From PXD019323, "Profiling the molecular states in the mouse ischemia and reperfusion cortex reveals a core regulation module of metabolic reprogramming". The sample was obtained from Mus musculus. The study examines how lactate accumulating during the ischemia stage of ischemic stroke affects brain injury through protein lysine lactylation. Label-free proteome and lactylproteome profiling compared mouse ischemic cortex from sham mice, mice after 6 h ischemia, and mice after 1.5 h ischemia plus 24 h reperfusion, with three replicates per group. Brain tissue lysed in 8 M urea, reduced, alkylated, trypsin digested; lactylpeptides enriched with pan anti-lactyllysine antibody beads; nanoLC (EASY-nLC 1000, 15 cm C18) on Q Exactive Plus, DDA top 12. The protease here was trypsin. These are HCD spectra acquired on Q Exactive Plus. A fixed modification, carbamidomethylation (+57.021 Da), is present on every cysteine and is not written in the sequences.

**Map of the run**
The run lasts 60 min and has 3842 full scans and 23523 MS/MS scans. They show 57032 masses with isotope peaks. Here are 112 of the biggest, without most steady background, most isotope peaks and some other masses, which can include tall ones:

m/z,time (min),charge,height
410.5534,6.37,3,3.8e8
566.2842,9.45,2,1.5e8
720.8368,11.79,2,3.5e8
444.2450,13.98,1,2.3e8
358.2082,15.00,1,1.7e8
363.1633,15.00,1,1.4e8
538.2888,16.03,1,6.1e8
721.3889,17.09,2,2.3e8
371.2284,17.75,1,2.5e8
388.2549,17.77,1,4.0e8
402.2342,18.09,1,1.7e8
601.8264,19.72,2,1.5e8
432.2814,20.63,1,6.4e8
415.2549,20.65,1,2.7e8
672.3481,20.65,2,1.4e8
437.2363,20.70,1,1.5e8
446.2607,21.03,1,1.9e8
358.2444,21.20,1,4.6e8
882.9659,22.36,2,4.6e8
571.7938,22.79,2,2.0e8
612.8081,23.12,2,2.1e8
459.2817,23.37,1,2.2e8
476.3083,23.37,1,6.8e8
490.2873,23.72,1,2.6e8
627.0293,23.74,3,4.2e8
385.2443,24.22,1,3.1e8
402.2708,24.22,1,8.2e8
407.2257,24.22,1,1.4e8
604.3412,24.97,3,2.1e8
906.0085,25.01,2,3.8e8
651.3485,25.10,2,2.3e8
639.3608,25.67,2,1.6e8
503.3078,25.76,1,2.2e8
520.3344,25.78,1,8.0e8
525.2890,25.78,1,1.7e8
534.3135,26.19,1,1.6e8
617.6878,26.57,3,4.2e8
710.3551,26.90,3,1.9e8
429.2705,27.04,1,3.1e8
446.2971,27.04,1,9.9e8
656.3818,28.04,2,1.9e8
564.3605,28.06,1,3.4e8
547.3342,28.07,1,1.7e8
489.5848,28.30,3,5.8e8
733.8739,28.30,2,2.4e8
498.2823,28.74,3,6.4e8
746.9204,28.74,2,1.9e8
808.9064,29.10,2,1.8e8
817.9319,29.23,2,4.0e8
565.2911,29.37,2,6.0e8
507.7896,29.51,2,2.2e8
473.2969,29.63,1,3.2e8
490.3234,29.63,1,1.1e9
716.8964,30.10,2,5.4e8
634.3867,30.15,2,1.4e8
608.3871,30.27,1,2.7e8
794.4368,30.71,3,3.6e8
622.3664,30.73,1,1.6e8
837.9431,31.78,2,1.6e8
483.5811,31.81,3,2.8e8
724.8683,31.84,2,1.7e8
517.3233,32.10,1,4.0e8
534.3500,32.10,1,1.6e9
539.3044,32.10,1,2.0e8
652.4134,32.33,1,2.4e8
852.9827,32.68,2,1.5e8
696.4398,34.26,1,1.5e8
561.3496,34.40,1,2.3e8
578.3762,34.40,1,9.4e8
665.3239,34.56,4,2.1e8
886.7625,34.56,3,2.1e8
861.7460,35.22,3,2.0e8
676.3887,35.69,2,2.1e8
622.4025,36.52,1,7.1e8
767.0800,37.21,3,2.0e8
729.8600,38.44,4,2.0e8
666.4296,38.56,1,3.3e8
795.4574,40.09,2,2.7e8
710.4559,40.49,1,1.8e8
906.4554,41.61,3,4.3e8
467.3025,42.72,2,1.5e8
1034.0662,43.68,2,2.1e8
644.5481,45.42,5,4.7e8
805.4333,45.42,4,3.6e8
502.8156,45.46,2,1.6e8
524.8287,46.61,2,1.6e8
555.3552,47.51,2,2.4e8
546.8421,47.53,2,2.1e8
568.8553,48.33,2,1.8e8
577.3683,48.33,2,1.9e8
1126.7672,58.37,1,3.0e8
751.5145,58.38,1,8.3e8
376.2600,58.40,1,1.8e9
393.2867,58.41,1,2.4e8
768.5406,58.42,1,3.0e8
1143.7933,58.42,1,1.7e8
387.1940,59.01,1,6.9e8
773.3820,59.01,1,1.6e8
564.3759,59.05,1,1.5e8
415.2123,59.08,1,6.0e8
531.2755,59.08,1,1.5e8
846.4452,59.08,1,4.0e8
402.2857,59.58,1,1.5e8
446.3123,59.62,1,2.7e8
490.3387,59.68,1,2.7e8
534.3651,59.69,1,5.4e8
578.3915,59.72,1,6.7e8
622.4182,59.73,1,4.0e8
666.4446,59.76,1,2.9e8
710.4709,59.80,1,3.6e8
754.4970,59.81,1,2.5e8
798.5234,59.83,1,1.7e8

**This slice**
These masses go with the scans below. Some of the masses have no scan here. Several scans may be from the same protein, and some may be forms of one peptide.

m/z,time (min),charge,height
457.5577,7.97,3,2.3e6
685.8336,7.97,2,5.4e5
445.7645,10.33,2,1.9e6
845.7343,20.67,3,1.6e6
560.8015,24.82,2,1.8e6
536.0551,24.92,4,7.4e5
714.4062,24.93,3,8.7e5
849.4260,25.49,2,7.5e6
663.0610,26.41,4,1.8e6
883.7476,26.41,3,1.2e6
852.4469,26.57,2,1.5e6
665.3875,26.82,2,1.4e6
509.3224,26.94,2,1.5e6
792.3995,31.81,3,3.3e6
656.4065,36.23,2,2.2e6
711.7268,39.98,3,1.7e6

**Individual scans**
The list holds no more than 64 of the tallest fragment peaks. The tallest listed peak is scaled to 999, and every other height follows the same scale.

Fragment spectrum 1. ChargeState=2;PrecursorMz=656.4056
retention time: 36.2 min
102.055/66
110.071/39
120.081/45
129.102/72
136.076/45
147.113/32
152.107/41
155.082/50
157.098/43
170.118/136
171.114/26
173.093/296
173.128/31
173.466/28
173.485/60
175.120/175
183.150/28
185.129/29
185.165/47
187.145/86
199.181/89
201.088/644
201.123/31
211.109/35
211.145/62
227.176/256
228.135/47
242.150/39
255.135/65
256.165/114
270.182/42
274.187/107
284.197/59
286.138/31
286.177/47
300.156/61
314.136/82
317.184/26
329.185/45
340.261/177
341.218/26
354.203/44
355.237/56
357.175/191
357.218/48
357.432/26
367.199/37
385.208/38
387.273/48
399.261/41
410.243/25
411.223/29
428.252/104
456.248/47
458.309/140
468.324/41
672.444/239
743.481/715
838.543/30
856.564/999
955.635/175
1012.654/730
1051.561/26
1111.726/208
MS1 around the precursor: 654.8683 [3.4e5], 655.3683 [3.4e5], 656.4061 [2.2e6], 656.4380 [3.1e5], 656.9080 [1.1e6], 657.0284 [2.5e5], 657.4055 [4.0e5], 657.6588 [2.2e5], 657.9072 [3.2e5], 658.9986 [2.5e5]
Putative peptide: AEVGVIAK(hib)ALVR (0.90)
Source protein: AP-3 complex subunit beta-2 (Ap3b2, Q9JME5)
Identified fragments:
856.564 y(7)
1012.654 y(9)
743.481 y(6)
201.088 b(2)
173.093 a(2)
672.444 y(5)
1111.726 y(10)
357.175 b(4)
955.635 y(8)
175.120 y(1)
458.309 y(4)
256.165 internal VGV
274.187 y(2)
428.252 a(5)
129.102 internal VG-28
102.055 imm(E)
300.156 b(3)
284.197 internal VIA
387.273 y(3)
357.218 internal AK(hib)A
456.248 b(5)
286.177 internal AK(hib)
329.185 a(4)
157.098 internal VG
270.182 internal GVI
399.261 internal IAK(hib)
385.208 internal EVGV
286.138 internal EVG
185.129 internal IA
341.218 internal GVIA

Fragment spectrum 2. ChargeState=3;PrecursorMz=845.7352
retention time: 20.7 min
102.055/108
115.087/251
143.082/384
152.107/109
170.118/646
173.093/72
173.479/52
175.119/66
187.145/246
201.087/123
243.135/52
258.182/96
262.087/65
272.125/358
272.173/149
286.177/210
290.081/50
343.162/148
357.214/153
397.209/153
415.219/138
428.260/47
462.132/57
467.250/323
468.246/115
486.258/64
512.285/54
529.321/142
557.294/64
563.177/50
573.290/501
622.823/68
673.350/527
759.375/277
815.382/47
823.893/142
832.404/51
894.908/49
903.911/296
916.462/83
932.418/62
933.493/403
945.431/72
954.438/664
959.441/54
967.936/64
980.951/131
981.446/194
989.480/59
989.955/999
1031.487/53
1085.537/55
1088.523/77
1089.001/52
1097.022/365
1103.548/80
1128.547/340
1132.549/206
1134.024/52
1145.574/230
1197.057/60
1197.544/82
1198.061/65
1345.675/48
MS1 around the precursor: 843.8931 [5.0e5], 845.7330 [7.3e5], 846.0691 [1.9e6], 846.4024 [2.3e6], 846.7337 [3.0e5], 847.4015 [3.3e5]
Putative peptide: AAEAK(hib)ATCEGDTVPDFQETRPR (0.90)
Source protein: Endophilin-B2 (Sh3glb2, A2AWI7)
Identified fragments:
989.955 y(17)^2
954.438 y(16)^2
673.350 y(11)^2
573.290 y(9)^2
933.493 y(7)
143.082 b(2)
1097.022 y(18)^2
272.125 b(3)
1128.547 y(9)-17
467.250 y(7)^2
903.911 y(15)^2
759.375 y(13)^2
115.087 a(2)
1145.574 y(9)
286.177 internal AK(hib)
981.446 y(17)-17^2
397.209 internal EAK(hib)-18
357.214 internal AK(hib)A
272.173 y(2)
343.162 b(4)
823.893 y(14)^2
529.321 y(4)
415.219 internal EAK(hib)
980.951 y(17)-18^2
201.087 internal AE
102.055 imm(E)
258.182 internal AK(hib)-28
916.462 y(7)-17
945.431 y(16)-18^2
173.093 internal AT
622.823 y(10)^2
175.119 y(1)
262.087 internal TC
486.258 internal AEAK(hib)
557.294 b(5)
1197.057 y(20)^2
462.132 internal CEGD
1031.487 y(8)-17
290.081 internal CE
894.908 y(15)-18^2
815.382 y(14)-17^2

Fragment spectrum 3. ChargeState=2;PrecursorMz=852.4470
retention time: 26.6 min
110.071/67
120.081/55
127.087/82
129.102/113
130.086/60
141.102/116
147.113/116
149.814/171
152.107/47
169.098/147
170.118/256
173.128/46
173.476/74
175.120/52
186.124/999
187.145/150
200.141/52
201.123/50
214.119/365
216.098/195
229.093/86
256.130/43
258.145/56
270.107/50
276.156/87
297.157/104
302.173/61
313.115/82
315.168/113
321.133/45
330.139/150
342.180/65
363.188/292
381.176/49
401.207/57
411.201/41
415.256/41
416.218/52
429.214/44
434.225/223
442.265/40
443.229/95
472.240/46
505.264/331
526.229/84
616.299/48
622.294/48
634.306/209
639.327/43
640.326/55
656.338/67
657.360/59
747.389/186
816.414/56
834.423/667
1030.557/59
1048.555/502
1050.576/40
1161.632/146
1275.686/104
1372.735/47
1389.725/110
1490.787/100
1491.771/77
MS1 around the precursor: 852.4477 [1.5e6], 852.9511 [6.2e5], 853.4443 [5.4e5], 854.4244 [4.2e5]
Putative peptide: NVTNNLK(hib)SLEAASEK (0.90)
Source protein: Tropomyosin alpha-4 chain (Tpm4, Q6IRU2)
Identified fragments:
186.124 a(2)
834.423 y(8)
1048.555 y(9)
214.119 b(2)
505.264 y(5)
363.188 y(3)
434.225 y(4)
634.306 y(6)
216.098 internal TN
747.389 y(7)
330.139 internal TNN
1161.632 y(10)
147.113 y(1)
129.102 y(1)-18
315.168 b(3)
1389.725 y(12)
1275.686 y(11)
297.157 b(3)-18
1490.787 y(13)
443.229 internal TNNL
276.156 y(2)
229.093 internal NN
526.229 b(5)-17
656.338 b(6)
342.180 internal NNL
302.173 internal K(hib)S
130.086 y(1)-17
401.207 internal SLEA
258.145 y(2)-18
816.414 y(8)-18
416.218 y(4)-18
201.123 internal VT
616.299 y(6)-18
173.128 internal VT-28
429.214 b(4)
415.256 internal LK(hib)S
411.201 b(4)-18
442.265 internal NLK(hib)

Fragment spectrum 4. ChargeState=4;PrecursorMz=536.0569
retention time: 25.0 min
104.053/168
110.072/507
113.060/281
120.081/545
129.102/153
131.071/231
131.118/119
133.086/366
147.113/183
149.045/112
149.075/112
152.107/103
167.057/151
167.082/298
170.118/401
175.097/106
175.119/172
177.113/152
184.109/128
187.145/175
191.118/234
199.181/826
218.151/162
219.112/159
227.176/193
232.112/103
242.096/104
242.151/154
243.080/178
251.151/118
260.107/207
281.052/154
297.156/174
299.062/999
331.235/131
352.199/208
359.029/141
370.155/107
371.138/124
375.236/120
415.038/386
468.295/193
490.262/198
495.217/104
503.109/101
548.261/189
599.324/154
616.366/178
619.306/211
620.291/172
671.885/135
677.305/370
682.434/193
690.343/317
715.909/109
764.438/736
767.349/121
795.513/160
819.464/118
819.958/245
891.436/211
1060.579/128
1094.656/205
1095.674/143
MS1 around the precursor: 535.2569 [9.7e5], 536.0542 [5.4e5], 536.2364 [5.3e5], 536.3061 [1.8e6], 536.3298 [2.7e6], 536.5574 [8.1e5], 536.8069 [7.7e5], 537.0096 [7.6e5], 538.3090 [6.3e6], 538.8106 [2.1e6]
Putative peptide: LLQMQPAQHGEIIK(hib)HLAK (0.90)
Source protein: AP-3 complex subunit beta-2 (Ap3b2, Q9JME5)
Identified fragments:
199.181 a(2)
764.438 y(13)^2
110.072 imm(H)
819.958 y(14)-17^2
1094.656 y(9)
468.295 y(4)
227.176 b(2)
147.113 y(1)
616.366 y(10)^2
297.156 internal QPA
104.053 imm(M)
218.151 y(2)
795.513 y(6)
129.102 y(1)-18
671.885 y(11)-17^2
331.235 y(3)
819.464 y(14)-18^2
715.909 y(12)^2

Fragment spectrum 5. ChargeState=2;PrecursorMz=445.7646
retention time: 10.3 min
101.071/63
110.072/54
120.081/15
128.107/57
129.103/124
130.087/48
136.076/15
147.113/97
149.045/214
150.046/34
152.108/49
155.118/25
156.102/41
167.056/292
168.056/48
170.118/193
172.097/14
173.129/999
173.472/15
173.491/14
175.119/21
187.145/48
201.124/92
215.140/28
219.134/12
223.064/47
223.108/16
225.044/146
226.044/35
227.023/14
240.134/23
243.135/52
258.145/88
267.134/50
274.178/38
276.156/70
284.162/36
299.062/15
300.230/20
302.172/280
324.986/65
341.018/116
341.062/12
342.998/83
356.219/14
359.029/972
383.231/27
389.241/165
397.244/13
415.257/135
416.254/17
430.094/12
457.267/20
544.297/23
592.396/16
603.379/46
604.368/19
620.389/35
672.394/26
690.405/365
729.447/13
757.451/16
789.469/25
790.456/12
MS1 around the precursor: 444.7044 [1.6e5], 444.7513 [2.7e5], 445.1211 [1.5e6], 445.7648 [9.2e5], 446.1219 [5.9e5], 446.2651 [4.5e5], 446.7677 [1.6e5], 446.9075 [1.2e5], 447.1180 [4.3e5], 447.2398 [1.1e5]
Putative peptide: TVSK(hib)LEK (0.90)
Source protein: Tropomyosin alpha-4 chain (Tpm4, Q6IRU2)
Identified fragments:
173.129 a(2)
690.405 y(5)
389.241 y(3)
415.257 internal SK(hib)L
129.103 y(1)-18
147.113 y(1)
201.124 b(2)
258.145 y(2)-18
276.156 y(2)
243.135 b(4)-17^2
130.087 y(1)-17
603.379 y(4)
672.394 y(5)-18
789.469 y(6)
544.297 internal SK(hib)LE
457.267 internal K(hib)LE
397.244 internal SK(hib)L-18

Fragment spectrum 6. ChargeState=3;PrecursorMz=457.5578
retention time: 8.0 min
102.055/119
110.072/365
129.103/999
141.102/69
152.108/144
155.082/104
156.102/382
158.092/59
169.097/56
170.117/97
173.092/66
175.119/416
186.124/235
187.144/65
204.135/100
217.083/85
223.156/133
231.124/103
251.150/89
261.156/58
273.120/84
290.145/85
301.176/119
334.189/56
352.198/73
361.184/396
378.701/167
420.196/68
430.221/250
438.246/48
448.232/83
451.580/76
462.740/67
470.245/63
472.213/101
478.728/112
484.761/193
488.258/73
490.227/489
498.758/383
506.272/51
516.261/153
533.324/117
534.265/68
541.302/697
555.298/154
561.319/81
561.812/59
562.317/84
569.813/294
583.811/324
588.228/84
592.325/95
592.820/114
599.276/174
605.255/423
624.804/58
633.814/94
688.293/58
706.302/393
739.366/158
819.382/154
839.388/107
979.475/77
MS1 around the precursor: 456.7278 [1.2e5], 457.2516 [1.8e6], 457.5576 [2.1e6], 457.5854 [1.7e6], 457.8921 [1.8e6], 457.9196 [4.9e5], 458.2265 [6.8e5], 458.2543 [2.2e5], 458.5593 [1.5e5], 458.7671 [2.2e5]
Putative peptide: EAK(hib)HITDEADR (0.90)
Source protein: Tropomyosin alpha-4 chain (Tpm4, Q6IRU2)
Identified fragments:
490.227 y(4)
605.255 y(5)
175.119 y(1)
361.184 y(3)
706.302 y(6)
110.072 imm(H)
819.382 y(7)
102.055 a(1)
478.728 y(8)^2
472.213 y(4)-18
290.145 y(2)
273.120 y(2)-17
588.228 y(5)-17
352.198 internal HIT
534.265 b(4)-18
173.092 a(2)
158.092 y(1)-17
688.293 y(6)-18
334.189 internal HIT-18

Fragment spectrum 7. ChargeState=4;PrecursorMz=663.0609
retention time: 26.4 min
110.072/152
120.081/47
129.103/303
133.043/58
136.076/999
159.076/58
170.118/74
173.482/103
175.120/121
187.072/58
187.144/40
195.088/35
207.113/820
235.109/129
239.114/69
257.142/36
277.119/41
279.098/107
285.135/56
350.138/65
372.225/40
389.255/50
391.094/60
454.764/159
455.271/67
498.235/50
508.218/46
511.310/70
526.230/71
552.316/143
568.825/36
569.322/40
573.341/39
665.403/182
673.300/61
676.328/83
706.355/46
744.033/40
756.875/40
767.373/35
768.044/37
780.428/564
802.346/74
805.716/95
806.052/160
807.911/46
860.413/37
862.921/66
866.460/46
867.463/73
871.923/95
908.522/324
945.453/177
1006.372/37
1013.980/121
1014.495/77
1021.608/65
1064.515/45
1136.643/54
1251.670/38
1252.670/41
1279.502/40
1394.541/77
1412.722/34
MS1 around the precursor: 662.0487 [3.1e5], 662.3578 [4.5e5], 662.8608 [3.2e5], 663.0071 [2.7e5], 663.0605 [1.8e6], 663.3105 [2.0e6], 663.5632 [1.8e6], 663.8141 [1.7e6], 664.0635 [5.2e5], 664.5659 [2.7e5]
Putative peptide: AYDATTHFETTCDDIKDIYK(hib)R (0.90)
Source protein: Rab GDP dissociation inhibitor beta (Gdi2, Q61598)
Identified fragments:
136.076 imm(Y)
207.113 a(2)
780.428 y(5)
908.522 y(6)
665.403 y(4)
945.453 y(14)^2
806.052 y(19)^3+i
454.764 y(6)^2
110.072 imm(H)
552.316 y(3)
235.109 b(2)
1013.980 y(15)^2
175.120 y(1)
279.098 internal YD
805.716 y(19)^3
871.923 y(13)^2
676.328 y(15)^3
511.310 y(7)^2
239.114 internal TH
862.921 y(13)-18^2
1021.608 y(7)
350.138 b(3)
391.094 internal CDD
187.072 internal DA
159.076 internal DA-28
133.043 imm(C(cam))
285.135 internal HF
1136.643 y(8)
389.255 y(2)
120.081 imm(F)
706.355 y(10)^2
1064.515 y(16)^2
1252.670 y(9)+i
277.119 internal FE
569.322 y(8)^2+i
372.225 y(2)-17
756.875 y(11)^2
1251.670 y(9)
568.825 y(8)^2
257.142 internal HF-28
767.373 y(18)^3

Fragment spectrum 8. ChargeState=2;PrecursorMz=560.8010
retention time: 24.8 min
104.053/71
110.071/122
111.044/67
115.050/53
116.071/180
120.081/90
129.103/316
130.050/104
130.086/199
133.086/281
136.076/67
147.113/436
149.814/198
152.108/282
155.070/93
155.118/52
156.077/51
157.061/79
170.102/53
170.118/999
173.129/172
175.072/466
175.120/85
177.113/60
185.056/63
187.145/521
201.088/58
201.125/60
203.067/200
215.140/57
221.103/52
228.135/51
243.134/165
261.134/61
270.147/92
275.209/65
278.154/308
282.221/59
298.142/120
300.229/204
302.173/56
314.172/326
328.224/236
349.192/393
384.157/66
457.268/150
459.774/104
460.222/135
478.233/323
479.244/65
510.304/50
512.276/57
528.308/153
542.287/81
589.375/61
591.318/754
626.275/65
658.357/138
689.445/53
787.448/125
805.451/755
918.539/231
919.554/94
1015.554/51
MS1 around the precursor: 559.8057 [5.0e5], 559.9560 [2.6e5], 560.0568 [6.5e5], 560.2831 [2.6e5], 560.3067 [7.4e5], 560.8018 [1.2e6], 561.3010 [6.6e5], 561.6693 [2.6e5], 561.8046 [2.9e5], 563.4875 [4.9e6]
Putative peptide: DSLK(hib)LEAMK (0.90)
Source protein: AP-3 complex subunit beta-2 (Ap3b2, Q9JME5)
Identified fragments:
805.451 y(6)
591.318 y(5)
175.072 a(2)
147.113 y(1)
349.192 y(3)
314.172 internal LEA
478.233 y(4)
129.103 y(1)-18
278.154 y(2)
328.224 internal LK(hib)
918.539 y(7)
300.229 internal LK(hib)-28
203.067 b(2)
130.086 y(1)-17
173.129 internal SL-28
243.134 internal LE
528.308 internal K(hib)LEA
457.268 internal K(hib)LE
460.222 y(4)-18
787.448 y(6)-18
298.142 b(3)-18
459.774 y(7)^2
104.053 imm(M)
185.056 b(2)-18
201.125 internal SL
201.088 internal EA
215.140 internal LE-28
512.276 b(4)-18

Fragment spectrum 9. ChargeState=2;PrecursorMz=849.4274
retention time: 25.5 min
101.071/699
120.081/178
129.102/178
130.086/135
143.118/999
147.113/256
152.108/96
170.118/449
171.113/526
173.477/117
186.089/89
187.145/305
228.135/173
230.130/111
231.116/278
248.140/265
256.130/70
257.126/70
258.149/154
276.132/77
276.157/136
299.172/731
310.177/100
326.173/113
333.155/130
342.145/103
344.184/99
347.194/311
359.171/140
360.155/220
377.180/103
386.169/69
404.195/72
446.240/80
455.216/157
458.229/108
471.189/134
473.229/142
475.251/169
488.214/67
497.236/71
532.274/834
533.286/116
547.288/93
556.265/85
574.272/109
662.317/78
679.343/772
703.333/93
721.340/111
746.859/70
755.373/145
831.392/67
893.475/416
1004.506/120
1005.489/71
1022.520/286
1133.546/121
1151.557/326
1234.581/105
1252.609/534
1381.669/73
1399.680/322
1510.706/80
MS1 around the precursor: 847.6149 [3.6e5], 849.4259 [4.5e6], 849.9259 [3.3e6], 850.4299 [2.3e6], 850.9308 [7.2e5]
Putative peptide: AVQFTEEK(hib)FGQAEK (0.90)
Source protein: Endophilin-B2 (Sh3glb2, A2AWI7)
Identified fragments:
143.118 a(2)
532.274 y(5)
679.343 y(6)
299.172 b(3)
101.071 imm(Q)
1252.609 y(10)
171.113 b(2)
893.475 y(7)
1151.557 y(9)
1399.680 y(11)
347.194 y(3)
1022.520 y(8)
147.113 y(1)
120.081 imm(F)
129.102 y(1)-18
228.135 internal VQ
475.251 y(4)
455.216 internal EEK(hib)-18
755.373 y(12)-18^2
473.229 internal EEK(hib)
359.171 internal QFT-18
276.157 y(2)
130.086 y(1)-17
333.155 internal FGQ
1133.546 y(9)-18
1004.506 y(8)-18
326.173 internal EK(hib)-18
574.272 internal TEEK(hib)
458.229 y(4)-17
377.180 internal QFT
344.184 internal EK(hib)
703.333 b(12)-17^2
547.288 b(5)
186.089 internal GQ
446.240 b(4)
1510.706 y(12)-17
662.317 y(6)-17
1381.669 y(11)-18
404.195 internal FGQA
1005.489 y(8)-17
257.126 internal GQA
386.169 internal GQAE

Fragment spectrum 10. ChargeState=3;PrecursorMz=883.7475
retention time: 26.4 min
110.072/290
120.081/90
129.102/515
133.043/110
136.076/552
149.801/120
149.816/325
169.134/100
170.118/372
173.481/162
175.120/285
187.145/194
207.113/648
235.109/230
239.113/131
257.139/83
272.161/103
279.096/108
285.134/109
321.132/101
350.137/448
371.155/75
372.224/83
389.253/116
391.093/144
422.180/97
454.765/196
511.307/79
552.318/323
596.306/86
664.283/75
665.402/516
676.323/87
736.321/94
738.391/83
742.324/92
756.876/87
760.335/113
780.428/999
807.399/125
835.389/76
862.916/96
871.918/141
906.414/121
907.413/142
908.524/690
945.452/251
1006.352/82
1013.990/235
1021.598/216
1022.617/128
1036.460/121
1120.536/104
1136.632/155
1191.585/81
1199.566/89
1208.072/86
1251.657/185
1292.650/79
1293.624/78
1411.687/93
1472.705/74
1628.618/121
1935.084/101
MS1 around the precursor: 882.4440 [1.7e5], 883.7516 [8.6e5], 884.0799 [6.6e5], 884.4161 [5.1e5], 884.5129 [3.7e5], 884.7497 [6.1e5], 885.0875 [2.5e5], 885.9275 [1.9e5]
Same neutral mass as scan 7, in a different charge state and at about the same time. Recurring here: that scan's y(7), y(7)^2, y(8), y(9), y(11)^2, y(13)^2, y(14)^2 and y(15)^2.
Putative peptide: AYDATTHFETTCDDIKDIYK(hib)R (0.90)
Source protein: Rab GDP dissociation inhibitor beta (Gdi2, Q61598)
Identified fragments:
780.428 y(5)
908.524 y(6)
207.113 a(2)
136.076 imm(Y)
665.402 y(4)
350.137 b(3)
552.318 y(3)
110.072 imm(H)
175.120 y(1)
945.452 y(14)^2
1013.990 y(15)^2
235.109 b(2)
1021.598 y(7)
454.765 y(6)^2
1251.657 y(9)
1136.632 y(8)
391.093 internal CDD
871.918 y(13)^2
239.113 internal TH
807.399 y(12)^2
1628.618 b(14)
389.253 y(2)
760.335 b(7)
133.043 imm(C(cam))
285.134 internal HF
862.916 y(13)-18^2
1411.687 y(10)
742.324 b(7)-18
120.081 imm(F)
1199.566 y(19)-17^2
756.876 y(11)^2
1208.072 y(19)^2
372.224 y(2)-17
257.139 internal HF-28
511.307 y(7)^2

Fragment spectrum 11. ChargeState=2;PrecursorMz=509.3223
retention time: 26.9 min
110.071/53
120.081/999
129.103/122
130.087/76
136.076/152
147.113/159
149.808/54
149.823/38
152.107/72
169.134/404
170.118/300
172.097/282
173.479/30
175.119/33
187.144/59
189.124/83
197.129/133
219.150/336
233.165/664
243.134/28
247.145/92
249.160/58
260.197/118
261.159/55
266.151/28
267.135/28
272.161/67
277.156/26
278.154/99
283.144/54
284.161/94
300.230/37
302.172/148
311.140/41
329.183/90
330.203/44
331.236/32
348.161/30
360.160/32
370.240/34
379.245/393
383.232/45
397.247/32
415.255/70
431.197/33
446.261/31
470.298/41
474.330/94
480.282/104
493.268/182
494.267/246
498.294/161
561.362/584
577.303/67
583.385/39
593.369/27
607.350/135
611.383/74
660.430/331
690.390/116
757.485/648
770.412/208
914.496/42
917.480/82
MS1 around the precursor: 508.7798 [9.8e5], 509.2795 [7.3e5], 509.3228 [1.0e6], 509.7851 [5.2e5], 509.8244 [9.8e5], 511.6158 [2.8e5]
Putative peptide: FIPVSK(hib)LK (0.90)
Source protein: Protein YIF1B (Yif1b, Q9CX30)
Identified fragments:
120.081 imm(F)
233.165 a(2)
757.485 y(6)
561.362 y(4)
169.134 internal PV-28
379.245 y(6)^2
660.430 y(5)
498.294 internal PVSK(hib)
147.113 y(1)
302.172 internal SK(hib)
197.129 internal PV
129.103 y(1)-18
260.197 y(2)
474.330 y(3)
284.161 internal PVS
130.087 y(1)-17
415.255 internal SK(hib)L
261.159 b(2)
370.240 y(6)-18^2
397.247 internal IPVS
266.151 internal PVS-18

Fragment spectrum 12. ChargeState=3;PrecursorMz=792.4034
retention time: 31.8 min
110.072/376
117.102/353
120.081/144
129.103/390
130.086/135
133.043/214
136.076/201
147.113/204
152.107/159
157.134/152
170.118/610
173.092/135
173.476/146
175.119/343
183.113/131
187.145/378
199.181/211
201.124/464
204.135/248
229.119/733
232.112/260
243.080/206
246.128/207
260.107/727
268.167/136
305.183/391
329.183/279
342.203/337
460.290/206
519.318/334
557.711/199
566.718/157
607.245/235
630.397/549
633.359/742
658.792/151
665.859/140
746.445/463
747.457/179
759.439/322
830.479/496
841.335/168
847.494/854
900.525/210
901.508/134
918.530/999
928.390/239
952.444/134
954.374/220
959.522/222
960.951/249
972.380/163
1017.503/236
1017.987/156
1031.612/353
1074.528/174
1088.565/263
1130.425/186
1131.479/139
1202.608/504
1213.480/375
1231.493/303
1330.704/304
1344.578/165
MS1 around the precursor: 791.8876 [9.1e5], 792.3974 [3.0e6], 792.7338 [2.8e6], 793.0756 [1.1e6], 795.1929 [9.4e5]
Putative peptide: IDLLDDSCIKNEEAEGLAK(hib)R (0.90)
Source protein: Ras-related protein Rab-23 (Rab23, P35288)
Identified fragments:
229.119 b(2)
630.397 y(5)
1202.608 y(10)
830.479 y(7)
201.124 a(2)
175.119 y(1)
342.203 b(3)
759.439 y(6)
1330.704 y(11)
1088.565 y(9)
960.951 y(16)^2
1017.503 y(17)^2
959.522 y(8)
133.043 imm(C(cam))
460.290 y(3)
665.859 y(11)^2
952.444 y(16)-17^2

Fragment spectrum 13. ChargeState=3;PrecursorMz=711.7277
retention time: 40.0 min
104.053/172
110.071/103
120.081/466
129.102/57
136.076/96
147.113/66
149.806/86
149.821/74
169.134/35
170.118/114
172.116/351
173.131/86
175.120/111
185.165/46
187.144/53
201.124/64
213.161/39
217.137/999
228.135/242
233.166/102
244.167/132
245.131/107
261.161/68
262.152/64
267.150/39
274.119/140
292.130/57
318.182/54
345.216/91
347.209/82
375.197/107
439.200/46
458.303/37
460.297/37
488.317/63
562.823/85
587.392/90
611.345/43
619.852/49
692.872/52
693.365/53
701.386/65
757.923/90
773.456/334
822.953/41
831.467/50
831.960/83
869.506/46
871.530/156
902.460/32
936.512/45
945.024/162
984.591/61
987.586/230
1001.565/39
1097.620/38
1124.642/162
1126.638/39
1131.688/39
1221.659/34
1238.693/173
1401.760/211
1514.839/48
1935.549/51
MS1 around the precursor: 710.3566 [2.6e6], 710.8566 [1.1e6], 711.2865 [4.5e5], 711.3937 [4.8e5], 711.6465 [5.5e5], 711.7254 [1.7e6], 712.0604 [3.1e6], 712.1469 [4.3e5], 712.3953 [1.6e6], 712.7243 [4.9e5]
Putative peptide: MIGGLFIYNHK(hib)GEVLISR (0.90)
Source protein: AP-2 complex subunit mu (Ap2m1, P84091)
Identified fragments:
217.137 a(2)
120.081 imm(F)
773.456 y(7)
228.135 internal IGG
987.586 y(8)
1401.760 y(11)
1238.693 y(10)
104.053 imm(M)
1124.642 y(9)
945.024 y(16)^2
175.120 y(1)
245.131 b(2)
110.071 imm(H)
233.166 internal LF-28
136.076 imm(Y)
757.923 y(12)^2
587.392 y(5)
173.131 internal IS-28
562.823 y(9)^2
261.161 internal LF
701.386 y(11)^2
201.124 internal IS
262.152 y(2)
488.317 y(4)
318.182 internal GLF
692.872 y(11)-17^2
831.467 y(13)^2
619.852 y(10)^2
1514.839 y(12)
185.165 internal VL-28
936.512 b(16)^2
611.345 y(15)^3
822.953 y(13)-17^2
213.161 internal VL
1001.565 y(17)^2
1221.659 y(10)-17

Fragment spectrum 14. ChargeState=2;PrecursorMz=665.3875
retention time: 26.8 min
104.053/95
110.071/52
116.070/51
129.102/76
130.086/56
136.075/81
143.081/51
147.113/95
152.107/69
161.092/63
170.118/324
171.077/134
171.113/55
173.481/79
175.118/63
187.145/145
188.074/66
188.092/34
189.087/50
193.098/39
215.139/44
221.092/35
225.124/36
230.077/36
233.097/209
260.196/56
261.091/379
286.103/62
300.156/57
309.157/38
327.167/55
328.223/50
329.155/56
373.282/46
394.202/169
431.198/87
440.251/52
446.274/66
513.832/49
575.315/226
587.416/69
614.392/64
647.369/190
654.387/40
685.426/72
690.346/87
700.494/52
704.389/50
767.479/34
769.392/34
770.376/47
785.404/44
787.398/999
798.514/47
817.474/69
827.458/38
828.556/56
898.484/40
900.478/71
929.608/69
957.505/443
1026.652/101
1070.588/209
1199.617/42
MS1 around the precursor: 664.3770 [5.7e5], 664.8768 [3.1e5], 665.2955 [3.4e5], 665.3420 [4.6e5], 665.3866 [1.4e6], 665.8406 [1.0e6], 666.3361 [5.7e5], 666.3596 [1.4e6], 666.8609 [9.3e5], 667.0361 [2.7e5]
Putative peptide: STDPTQIK(hib)ILK (0.90)
Source protein: AP-3 complex subunit beta-2 (Ap3b2, Q9JME5)
Identified fragments:
957.505 b(8)
1070.588 b(9)
171.077 b(2)-18
1026.652 y(8)
147.113 y(1)
129.102 y(1)-18
587.416 y(4)
929.608 y(7)
161.092 a(2)
286.103 b(3)-18
260.196 y(2)
828.556 y(6)
130.086 y(1)-17
327.167 internal PTQ
440.251 internal PTQI
700.494 y(5)
189.087 b(2)
513.832 y(8)^2
373.282 y(3)
654.387 internal PTQIK(hib)
309.157 internal PTQ-18

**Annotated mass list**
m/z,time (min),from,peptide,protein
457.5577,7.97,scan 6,EAK(hib)HITDEADR,Tpm4
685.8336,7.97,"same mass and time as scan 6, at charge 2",EAK(hib)HITDEADR,Tpm4
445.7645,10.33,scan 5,TVSK(hib)LEK,Tpm4
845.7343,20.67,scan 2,AAEAK(hib)ATCEGDTVPDFQETRPR,Sh3glb2
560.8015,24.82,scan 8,DSLK(hib)LEAMK,Ap3b2
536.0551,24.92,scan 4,LLQMQPAQHGEIIK(hib)HLAK,Ap3b2
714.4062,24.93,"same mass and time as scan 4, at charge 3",LLQMQPAQHGEIIK(hib)HLAK,Ap3b2
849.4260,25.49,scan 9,AVQFTEEK(hib)FGQAEK,Sh3glb2
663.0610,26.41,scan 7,AYDATTHFETTCDDIKDIYK(hib)R,Gdi2
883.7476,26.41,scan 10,AYDATTHFETTCDDIKDIYK(hib)R,Gdi2
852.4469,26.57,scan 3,NVTNNLK(hib)SLEAASEK,Tpm4
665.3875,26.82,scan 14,STDPTQIK(hib)ILK,Ap3b2
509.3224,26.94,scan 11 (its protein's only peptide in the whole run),FIPVSK(hib)LK,Yif1b (rests on one peptide)
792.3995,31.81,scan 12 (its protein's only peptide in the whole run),IDLLDDSCIKNEEAEGLAK(hib)R,Rab23 (rests on one peptide)
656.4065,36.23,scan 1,AEVGVIAK(hib)ALVR,Ap3b2
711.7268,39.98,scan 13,MIGGLFIYNHK(hib)GEVLISR,Ap2m1

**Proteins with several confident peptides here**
- Scans 1, 4, 8 and 14: 4 peptides of AP-3 complex subunit beta-2 (Ap3b2, Q9JME5). These scans cover residues 51-59, 335-346, 384-394 and 473-490 of its 1082 residues.
- Scans 2 and 9: 2 peptides of Endophilin-B2 (Sh3glb2, A2AWI7). These scans cover residues 19-32 and 181-202 of its 404 residues.
- Scans 3, 5 and 6: 3 peptides of Tropomyosin alpha-4 chain (Tpm4, Q6IRU2). These scans cover residues 114-124, 163-177 and 209-215 of its 248 residues.